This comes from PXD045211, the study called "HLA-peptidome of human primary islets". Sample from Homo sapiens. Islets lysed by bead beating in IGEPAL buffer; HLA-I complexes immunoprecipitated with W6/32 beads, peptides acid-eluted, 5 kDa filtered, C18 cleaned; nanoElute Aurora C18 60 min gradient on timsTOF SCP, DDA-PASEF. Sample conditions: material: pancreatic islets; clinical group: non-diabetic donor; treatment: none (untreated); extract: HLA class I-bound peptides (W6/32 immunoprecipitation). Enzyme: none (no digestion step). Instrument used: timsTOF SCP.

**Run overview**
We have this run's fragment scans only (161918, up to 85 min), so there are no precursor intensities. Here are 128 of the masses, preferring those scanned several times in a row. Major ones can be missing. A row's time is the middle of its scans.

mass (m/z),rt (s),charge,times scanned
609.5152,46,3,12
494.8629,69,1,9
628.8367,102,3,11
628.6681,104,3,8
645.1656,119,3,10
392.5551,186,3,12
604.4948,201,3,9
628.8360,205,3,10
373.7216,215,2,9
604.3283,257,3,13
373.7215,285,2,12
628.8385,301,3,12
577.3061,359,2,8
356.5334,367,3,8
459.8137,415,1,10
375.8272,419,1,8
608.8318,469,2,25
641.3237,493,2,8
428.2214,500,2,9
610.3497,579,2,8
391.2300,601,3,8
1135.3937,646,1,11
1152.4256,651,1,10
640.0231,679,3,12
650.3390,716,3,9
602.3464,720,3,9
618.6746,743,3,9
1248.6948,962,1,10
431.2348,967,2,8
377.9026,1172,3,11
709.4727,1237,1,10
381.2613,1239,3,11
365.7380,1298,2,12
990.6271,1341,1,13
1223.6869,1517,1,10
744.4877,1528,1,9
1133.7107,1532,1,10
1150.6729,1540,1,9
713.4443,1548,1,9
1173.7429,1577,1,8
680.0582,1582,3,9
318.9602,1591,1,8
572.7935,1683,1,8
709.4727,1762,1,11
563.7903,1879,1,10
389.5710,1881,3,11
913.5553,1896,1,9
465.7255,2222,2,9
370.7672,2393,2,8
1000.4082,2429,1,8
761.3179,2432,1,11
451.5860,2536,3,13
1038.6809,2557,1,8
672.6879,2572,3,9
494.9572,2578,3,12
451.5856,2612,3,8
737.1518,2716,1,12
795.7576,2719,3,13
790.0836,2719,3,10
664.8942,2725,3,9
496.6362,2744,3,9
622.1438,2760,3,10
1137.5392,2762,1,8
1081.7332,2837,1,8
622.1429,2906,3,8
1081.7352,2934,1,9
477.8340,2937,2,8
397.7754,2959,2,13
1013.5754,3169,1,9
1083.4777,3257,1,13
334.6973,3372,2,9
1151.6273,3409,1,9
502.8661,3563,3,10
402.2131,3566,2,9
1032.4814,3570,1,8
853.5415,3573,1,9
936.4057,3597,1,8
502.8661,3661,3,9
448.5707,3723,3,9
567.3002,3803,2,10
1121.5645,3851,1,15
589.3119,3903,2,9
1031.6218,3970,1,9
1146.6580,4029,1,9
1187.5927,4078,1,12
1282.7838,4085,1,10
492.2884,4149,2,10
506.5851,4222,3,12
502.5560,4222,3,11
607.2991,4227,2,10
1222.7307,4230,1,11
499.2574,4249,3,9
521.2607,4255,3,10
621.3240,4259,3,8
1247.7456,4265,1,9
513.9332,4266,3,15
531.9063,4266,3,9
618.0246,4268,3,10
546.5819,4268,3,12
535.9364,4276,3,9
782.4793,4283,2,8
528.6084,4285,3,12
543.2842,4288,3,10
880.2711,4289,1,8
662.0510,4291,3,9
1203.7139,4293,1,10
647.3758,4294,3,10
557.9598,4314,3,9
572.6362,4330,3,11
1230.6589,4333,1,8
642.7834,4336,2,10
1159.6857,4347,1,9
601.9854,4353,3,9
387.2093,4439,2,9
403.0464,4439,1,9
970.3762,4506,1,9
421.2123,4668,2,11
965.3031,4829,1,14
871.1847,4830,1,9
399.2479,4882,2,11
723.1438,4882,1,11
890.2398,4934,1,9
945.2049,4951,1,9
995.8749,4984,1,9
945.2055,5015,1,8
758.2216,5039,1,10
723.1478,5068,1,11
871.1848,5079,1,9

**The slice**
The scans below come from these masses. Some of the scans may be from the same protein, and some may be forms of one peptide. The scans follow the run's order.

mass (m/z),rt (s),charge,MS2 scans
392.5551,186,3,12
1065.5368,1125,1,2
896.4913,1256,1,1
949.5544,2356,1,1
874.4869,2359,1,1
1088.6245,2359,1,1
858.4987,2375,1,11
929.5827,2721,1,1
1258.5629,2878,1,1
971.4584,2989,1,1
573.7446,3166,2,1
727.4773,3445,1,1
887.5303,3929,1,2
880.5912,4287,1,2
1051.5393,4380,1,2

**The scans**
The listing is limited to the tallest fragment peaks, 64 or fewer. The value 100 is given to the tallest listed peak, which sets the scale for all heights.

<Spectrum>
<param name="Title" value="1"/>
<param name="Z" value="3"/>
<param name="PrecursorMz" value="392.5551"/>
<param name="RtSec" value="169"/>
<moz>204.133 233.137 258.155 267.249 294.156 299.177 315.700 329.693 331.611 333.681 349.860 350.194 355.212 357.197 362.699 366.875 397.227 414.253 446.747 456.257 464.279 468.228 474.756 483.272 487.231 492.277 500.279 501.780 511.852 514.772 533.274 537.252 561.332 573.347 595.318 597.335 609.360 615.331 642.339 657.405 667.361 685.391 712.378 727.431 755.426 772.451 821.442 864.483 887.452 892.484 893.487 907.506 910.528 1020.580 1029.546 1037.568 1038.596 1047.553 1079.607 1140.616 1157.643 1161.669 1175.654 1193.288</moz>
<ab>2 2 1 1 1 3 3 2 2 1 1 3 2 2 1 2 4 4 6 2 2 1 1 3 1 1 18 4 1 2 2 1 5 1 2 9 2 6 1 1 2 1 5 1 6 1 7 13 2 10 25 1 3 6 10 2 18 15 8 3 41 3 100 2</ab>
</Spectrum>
Peak annotations:
- 355.21: y3
- 615.33: y5
- 712.38: y6
- 1038.60: y9
- 204.13: b3++
- 464.28: b4
- 561.33: b5
- 329.69: b6++
- 821.44: b7
- 892.48: b8
- 446.75: b8++
- 1029.55: b9
- 233.14: b2-H2O
- 864.48: a8
- 1175.65: parent
ID: HIRGPPYAHK (0.99)

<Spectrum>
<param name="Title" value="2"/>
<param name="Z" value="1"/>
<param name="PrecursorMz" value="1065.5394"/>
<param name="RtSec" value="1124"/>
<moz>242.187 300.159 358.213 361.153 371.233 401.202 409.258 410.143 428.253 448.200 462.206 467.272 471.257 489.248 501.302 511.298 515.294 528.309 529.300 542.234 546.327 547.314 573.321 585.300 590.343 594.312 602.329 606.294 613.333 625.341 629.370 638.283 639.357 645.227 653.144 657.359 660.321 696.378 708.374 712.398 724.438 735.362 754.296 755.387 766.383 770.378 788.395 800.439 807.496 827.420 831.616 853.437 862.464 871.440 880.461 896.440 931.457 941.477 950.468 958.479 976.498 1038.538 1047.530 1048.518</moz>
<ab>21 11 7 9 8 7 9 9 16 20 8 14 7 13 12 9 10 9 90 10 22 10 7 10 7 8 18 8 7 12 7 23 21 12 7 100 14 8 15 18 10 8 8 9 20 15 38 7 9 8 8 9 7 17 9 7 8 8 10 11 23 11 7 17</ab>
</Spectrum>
Peak annotations:
- 638.28: y6
- 766.38: y7
- 300.16: b3
- 428.25: b4
- 529.30: b5
- 657.36: b6
- 788.40: b7
- 976.50: b9
- 511.30: b5-H2O
- 639.36: b6-H2O
- 770.38: b7-H2O
- 871.44: b8-H2O
- 958.48: b9-H2O
- 501.30: a5
- 629.37: a6
- 1047.53: parent-H2O
- 1048.52: parent-NH3
- 242.19: int(LK)
- 358.21: int(KTQ)
- 361.15: int(TQM)
- 371.23: int(ELK)
- 462.21: int(TQMT)
- 489.25: int(KTQM)
ID: GELKTQMTSA (0.99)

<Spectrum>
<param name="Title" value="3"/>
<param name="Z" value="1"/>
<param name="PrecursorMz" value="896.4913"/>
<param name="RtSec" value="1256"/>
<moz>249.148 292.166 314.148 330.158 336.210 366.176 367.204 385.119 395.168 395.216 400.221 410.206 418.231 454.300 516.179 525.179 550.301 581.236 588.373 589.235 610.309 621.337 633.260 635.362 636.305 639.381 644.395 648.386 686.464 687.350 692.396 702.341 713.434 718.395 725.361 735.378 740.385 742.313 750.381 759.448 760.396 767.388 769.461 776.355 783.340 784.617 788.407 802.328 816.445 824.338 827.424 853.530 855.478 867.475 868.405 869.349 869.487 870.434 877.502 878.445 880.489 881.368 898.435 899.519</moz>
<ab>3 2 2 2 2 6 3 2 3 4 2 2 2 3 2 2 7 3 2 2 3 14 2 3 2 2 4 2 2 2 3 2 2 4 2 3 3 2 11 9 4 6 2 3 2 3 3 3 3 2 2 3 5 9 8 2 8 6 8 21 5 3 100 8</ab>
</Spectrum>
Peak annotations:
- 418.23: y4
- 644.40: y6
- 366.18: b3
- 550.30: b5
- 621.34: b6
- 750.38: b7
- 400.22: y4-H2O
ID: HDIIAAEK (0.99)

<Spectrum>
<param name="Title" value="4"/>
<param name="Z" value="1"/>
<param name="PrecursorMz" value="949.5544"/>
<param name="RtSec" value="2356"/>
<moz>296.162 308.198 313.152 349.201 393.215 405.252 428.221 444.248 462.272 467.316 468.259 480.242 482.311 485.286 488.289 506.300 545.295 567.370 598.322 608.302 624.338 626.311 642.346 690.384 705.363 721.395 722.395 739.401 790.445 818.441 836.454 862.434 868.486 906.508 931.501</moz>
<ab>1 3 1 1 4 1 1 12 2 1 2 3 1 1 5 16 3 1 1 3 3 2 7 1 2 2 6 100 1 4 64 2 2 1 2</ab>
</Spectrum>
Peak annotations:
- 444.25: y4
- 545.30: y5
- 642.35: y6
- 739.40: y7
- 836.45: y8
- 308.20: b3
- 405.25: b4
- 506.30: b5
- 690.38: b7
- 818.44: b8
- 624.34: y6-H2O
- 721.40: y7-H2O
- 488.29: b5-H2O
- 790.45: a8
- 296.16: int(PPT)
- 313.15: int(PSQ)
- 393.22: int(PPPT)
- 480.24: int(PPTPS)
- 608.30: int(PPTPSQ)
ID: LPPPTPSQI (0.99)

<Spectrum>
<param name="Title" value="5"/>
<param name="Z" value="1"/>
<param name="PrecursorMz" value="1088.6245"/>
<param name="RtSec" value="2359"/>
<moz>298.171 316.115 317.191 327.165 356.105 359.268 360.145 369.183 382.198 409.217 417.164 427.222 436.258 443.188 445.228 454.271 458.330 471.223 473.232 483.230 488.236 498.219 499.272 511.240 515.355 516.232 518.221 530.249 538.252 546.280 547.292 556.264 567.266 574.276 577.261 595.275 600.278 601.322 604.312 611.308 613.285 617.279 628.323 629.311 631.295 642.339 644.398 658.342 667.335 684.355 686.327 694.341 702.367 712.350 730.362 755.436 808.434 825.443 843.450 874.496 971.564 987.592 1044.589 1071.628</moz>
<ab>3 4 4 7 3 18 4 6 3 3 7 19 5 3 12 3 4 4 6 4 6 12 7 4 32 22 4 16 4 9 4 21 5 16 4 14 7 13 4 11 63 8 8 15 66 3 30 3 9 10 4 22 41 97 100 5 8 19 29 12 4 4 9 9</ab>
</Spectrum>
Peak annotations:
- 359.27: y3
- 458.33: y4
- 515.36: y5
- 644.40: y6
- 874.50: y8
- 987.59: y9
- 445.23: b4
- 574.28: b5
- 631.30: b6
- 730.36: b7
- 843.45: b8
- 971.56: b9
- 755.44: y7-H2O
- 556.26: b5-H2O
- 613.29: b6-H2O
- 712.35: b7-H2O
- 825.44: b8-H2O
- 546.28: a5
- 702.37: a7
- 316.12: int(EEG)
- 360.15: int(TEE)
- 417.16: int(TEEG)
- 473.23: int(LTEE)
- 547.29: a5 isotope
ID: TLTEEGVIKV (0.99)

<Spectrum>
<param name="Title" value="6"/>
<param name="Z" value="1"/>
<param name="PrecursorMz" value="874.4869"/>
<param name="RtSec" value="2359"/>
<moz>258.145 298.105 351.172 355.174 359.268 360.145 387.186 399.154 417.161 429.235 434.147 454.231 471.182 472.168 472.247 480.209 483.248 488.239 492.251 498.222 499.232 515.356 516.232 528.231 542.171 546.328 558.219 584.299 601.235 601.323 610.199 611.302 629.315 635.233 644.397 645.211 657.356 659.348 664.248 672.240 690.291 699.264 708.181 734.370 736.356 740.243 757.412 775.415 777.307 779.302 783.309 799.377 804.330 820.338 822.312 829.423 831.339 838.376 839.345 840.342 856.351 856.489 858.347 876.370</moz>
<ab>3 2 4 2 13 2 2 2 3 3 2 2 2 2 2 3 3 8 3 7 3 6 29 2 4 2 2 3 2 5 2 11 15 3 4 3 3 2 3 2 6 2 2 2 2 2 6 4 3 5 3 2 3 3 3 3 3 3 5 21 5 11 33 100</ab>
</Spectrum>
Compared with scan 5, this peptide measures about 214.14 Da lighter. Shared peaks include scan 5's y3, y5 and y6. Shifted by that mass: scan 5's b5 to 360.15 (b3 here), b6 to 417.16 (b4 here), b7 to 516.23 (b5 here), b8 to 629.32 (b6 here), b9 to 757.41 (b7 here).
Peak annotations:
- 359.27: y3
- 515.36: y5
- 644.40: y6
- 360.15: b3
- 417.16: b4
- 516.23: b5
- 629.32: b6
- 757.41: b7
- 399.15: b4-H2O
- 498.22: b5-H2O
- 611.30: b6-H2O
- 488.24: a5
- 601.32: a6
- 856.49: parent-H2O
- 499.23: b5-H2O isotope
ID: TEEGVIKV (0.99)

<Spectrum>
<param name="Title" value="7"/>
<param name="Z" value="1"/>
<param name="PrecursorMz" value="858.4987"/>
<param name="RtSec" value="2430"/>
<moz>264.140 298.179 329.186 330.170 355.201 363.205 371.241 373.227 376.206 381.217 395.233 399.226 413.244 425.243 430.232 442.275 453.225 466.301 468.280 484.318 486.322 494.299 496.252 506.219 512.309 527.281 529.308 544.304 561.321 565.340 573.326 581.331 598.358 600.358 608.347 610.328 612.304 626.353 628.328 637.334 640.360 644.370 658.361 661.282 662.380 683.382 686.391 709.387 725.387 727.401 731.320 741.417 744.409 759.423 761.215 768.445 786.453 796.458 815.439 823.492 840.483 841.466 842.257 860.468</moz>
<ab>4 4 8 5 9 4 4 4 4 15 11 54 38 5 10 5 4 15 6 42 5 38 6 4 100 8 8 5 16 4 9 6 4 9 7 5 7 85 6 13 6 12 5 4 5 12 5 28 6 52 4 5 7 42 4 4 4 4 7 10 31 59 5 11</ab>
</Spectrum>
Peak annotations:
- 561.32: y5
- 662.38: y6
- 759.42: y7
- 298.18: b3
- 399.23: b4
- 512.31: b5
- 626.35: b6
- 727.40: b7
- 329.19: y3-H2O
- 442.28: y4-H2O
- 544.30: y5-NH3
- 644.37: y6-H2O
- 741.42: y7-H2O
- 381.22: b4-H2O
- 494.30: b5-H2O
- 608.35: b6-H2O
- 709.39: b7-H2O
- 484.32: a5
- 598.36: a6
- 840.48: parent-H2O
- 841.47: parent-NH3
- 413.24: int(PTTI)
- 430.23: int(TTIN)
- 527.28: int(PTTIN)
- 628.33: int(PTTINT)
ID: VPTTINTI (0.99)

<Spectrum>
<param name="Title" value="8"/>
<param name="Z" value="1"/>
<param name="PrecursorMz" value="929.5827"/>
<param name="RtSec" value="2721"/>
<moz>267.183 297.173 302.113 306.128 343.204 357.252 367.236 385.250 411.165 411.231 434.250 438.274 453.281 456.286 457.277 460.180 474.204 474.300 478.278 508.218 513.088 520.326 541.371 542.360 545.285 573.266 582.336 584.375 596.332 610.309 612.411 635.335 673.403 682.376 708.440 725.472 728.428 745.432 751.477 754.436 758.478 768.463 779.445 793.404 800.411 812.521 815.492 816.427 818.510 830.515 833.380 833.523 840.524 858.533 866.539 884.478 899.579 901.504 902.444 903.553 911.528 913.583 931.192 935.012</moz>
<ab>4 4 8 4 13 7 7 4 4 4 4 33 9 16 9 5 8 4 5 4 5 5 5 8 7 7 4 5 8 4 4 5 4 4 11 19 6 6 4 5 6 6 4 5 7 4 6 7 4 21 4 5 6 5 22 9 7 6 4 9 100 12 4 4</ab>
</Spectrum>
Peak annotations:
- 474.30: y4
- 745.43: y7
- 858.53: y8
- 343.20: b4
- 456.29: b5
- 725.47: b7
- 812.52: b8
- 457.28: y4-NH3
- 728.43: y7-NH3
- 840.52: y8-H2O
- 438.27: b5-H2O
- 708.44: b7-NH3
- 385.25: int(LASL)
ID: ALASLIRSV (0.99)

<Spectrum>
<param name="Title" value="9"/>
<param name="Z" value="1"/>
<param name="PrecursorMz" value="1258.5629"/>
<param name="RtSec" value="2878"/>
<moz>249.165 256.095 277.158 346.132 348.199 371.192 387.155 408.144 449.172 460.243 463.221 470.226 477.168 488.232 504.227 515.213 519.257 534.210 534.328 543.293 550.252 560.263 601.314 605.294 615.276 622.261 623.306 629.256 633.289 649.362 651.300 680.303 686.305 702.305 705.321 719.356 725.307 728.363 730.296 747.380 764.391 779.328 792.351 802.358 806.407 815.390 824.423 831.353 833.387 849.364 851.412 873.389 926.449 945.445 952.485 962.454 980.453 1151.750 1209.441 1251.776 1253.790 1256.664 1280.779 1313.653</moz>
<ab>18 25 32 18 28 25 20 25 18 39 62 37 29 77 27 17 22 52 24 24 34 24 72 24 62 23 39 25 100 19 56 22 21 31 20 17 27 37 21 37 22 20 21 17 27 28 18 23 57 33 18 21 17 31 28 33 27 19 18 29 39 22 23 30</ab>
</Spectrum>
Peak annotations:
- 408.14: y3
- 277.16: b2
- 348.20: b3
- 463.22: b4
- 550.25: b5
- 651.30: b6
- 764.39: b7
- 851.41: b8
- 980.45: b9
- 477.17: y4-H2O
- 633.29: b6-H2O
- 833.39: b8-H2O
- 962.45: b9-H2O
- 249.17: a2
- 623.31: a6
ID: YLADSTLSEEM (0.98)

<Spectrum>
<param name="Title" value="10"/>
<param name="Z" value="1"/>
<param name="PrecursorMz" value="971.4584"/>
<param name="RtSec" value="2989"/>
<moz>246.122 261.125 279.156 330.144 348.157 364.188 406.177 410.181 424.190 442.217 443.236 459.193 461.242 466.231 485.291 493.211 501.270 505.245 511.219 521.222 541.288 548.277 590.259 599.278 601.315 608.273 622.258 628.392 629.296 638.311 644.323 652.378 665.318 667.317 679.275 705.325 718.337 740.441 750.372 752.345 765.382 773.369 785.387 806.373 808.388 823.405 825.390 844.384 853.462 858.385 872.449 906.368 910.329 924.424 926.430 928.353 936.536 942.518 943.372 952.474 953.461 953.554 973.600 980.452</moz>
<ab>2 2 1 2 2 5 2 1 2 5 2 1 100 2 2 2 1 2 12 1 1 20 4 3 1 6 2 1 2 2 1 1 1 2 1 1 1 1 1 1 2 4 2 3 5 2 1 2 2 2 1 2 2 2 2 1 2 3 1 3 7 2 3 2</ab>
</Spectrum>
Peak annotations:
- 364.19: y3
- 461.24: y4
- 548.28: y5
- 808.39: y7
- 261.13: b2
- 424.19: b3
- 511.22: b4
- 608.27: b5
- 705.33: b6
- 806.37: b7
- 443.24: y4-H2O
- 493.21: b4-H2O
- 590.26: b5-H2O
- 330.14: int(PYS-H2O)
- 348.16: int(PYS)
ID: YPYSPPTF (0.99)

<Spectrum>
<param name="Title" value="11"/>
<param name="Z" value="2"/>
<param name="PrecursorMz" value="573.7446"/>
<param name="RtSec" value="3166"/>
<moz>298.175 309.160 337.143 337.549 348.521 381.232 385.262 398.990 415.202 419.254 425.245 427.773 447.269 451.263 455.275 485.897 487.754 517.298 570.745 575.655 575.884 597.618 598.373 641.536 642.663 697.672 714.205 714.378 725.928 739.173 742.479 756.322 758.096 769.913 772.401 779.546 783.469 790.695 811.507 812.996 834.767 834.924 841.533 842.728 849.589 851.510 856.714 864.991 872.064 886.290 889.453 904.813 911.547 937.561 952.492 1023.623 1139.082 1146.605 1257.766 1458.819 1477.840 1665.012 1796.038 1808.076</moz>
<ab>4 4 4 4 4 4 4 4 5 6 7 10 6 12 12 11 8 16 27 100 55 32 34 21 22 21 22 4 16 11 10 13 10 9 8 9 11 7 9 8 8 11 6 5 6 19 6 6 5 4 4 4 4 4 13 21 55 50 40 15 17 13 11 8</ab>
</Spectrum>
Peak annotations: -
ID: none found

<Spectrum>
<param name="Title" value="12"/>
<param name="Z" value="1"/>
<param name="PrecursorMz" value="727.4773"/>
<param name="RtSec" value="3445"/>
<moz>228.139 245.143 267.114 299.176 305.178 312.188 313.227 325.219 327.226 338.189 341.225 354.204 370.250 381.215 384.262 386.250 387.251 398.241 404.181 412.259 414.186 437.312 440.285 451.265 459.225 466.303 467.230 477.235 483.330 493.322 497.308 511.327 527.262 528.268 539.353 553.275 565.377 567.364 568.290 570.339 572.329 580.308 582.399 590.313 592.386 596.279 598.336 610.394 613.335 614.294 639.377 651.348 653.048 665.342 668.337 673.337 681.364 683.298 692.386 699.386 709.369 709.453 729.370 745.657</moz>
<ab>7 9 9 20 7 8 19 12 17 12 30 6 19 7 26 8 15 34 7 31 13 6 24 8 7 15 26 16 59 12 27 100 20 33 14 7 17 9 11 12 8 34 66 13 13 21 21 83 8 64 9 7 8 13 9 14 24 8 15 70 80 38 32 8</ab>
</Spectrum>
Peak annotations:
- 387.25: y4
- 228.14: b3
- 341.23: b4
- 398.24: b5
- 511.33: b6
- 610.39: b7
- 493.32: b6-H2O
- 592.39: b7-H2O
- 313.23: a4
- 370.25: a5
- 483.33: a6
- 582.40: a7
- 709.45: parent-H2O
- 299.18: int(AGIG)
ID: VAGIGLVV (0.40) / NILGLVV (0.40)
Different peptides fit this precursor.

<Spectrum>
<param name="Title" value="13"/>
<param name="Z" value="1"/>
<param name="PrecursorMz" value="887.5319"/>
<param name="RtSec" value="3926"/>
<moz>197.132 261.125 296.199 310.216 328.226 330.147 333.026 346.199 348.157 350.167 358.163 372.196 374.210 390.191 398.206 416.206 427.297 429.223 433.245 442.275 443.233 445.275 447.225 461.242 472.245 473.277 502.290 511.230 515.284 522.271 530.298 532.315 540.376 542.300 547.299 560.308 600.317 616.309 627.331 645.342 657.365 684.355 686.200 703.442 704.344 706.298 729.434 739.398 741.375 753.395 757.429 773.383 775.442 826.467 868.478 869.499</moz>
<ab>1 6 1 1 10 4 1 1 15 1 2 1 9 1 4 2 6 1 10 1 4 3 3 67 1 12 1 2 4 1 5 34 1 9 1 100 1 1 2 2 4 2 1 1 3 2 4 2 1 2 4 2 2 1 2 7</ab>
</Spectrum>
Peak annotations:
- 328.23: y3
- 427.30: y4
- 540.38: y5
- 703.44: y6
- 348.16: b3
- 461.24: b4
- 560.31: b5
- 657.37: b6
- 310.22: y3-H2O
- 443.23: b4-H2O
- 542.30: b5-H2O
- 433.25: a4
- 532.32: a5
- 197.13: int(VP)
- 261.13: int(PY)
- 296.20: int(VPV)
- 374.21: int(PYL)
- 473.28: int(PYLV)
ID: SPYLVPVI (0.99)

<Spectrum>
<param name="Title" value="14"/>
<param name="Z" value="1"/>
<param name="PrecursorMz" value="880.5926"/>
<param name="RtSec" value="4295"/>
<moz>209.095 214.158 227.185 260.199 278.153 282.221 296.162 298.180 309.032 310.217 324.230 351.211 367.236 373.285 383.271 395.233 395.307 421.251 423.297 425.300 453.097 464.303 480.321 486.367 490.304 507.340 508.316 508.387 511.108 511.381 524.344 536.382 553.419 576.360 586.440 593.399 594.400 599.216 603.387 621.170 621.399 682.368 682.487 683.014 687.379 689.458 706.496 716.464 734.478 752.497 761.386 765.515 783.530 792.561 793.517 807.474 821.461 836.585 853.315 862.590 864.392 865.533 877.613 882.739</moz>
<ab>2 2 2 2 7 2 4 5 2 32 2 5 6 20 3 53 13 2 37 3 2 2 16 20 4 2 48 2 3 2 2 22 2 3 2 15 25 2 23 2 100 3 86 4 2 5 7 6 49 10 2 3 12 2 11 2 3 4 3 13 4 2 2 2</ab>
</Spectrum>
Peak annotations:
- 260.20: y2
- 373.29: y3
- 486.37: y4
- 682.49: y6
- 783.53: y7
- 296.16: b3
- 395.23: b4
- 508.32: b5
- 621.40: b6
- 734.48: b7
- 765.52: y7-H2O
- 490.30: b5-H2O
- 603.39: b6-H2O
- 716.46: b7-H2O
- 367.24: a4
- 480.32: a5
- 593.40: a6
- 706.50: a7
- 862.59: parent-H2O
- 298.18: int(TPV)
- 310.22: int(PVI)
- 423.30: int(PVIL)
- 536.38: int(PVILL)
ID: PTPVILLK (0.99)

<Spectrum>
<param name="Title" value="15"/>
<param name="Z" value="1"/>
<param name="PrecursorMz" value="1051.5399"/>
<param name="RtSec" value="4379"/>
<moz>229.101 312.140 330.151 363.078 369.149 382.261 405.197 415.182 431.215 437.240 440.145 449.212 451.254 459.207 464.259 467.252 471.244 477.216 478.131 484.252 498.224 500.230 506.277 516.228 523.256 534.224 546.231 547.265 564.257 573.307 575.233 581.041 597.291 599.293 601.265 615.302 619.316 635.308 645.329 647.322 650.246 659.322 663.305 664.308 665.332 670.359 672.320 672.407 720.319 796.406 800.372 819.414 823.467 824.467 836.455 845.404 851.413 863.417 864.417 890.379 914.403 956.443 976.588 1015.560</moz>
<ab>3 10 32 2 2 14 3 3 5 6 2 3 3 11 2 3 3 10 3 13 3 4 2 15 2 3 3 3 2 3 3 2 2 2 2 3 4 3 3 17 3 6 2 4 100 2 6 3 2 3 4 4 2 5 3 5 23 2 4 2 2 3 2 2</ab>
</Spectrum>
Peak annotations:
- 437.24: y4
- 665.33: y6
- 851.41: y7
- 484.25: b4
- 615.30: b5
- 863.42: b7
- 647.32: y6-H2O
- 597.29: b5-H2O
- 845.40: b7-H2O
- 229.10: int(PM)
- 312.14: int(PMT-H2O)
- 330.15: int(PMT)
- 415.18: int(WPM)
- 477.22: int(PMTF)
- 516.23: int(WPMT)
ID: SLWPMTFGL (0.98)

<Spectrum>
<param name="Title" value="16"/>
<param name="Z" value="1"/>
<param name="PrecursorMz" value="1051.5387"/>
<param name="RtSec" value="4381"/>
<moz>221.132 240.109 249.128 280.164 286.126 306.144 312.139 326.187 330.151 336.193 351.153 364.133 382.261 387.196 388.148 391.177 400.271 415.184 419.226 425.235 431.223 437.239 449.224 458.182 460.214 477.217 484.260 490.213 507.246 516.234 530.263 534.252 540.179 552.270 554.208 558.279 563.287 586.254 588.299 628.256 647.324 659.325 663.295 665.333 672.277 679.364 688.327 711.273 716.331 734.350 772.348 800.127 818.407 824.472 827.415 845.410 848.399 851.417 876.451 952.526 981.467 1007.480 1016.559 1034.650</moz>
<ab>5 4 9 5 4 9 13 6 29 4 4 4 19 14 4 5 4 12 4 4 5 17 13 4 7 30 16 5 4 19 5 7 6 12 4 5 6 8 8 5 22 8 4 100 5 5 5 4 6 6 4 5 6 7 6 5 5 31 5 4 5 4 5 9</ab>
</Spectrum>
The same precursor as scan 15 and at about the same time. Recurring here: scan 15's b4, y4, y6 and y7.
Peak annotations:
- 336.19: y3
- 437.24: y4
- 665.33: y6
- 851.42: y7
- 387.20: b3
- 484.26: b4
- 716.33: b6
- 419.23: y4-H2O
- 647.32: y6-H2O
- 845.41: b7-H2O
- 306.14: int(TFG)
- 312.14: int(PMT-H2O)
- 330.15: int(PMT)
- 415.18: int(WPM)
- 477.22: int(PMTF)
- 516.23: int(WPMT)
ID: SLWPMTFGL (0.99)

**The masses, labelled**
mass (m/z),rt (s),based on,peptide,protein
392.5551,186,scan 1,HIRGPPYAHK,MAGT1 (or a close relative)
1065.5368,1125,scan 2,GELKTQMTSA,PRKDC
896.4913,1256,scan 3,HDIIAAEK,PRKDC
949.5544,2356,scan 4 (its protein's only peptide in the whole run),LPPPTPSQI,TUT7 (rests on one peptide)
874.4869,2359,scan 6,TEEGVIKV,GTPBP4
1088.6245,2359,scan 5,TLTEEGVIKV,GTPBP4
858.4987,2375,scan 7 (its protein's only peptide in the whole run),VPTTINTI,SAMD4A (rests on one peptide)
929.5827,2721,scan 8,ALASLIRSV,CPQ
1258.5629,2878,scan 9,YLADSTLSEEM,PRKDC
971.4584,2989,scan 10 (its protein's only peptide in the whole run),YPYSPPTF,UBE2R2 (rests on one peptide)
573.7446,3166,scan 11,unlabelled,-
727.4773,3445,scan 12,VAGIGLVV (only a guess),"MAGT1, if the peptide is right"
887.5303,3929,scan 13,SPYLVPVI,FLNB
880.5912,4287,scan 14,PTPVILLK,CCT7
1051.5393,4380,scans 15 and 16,SLWPMTFGL,NDUFS7

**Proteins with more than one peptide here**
- Scans 2, 3 and 9: 3 peptides of DNA-dependent protein kinase catalytic subunit (PRKDC, P78527). These scans cover residues 202-211, 1304-1311 and 2030-2040 of its 4128 residues.
- Scans 5 and 6: 2 peptides of GTP-binding protein 4 (GTPBP4, Q9BZE4). These scans cover residues 322-331 of its 634 residues.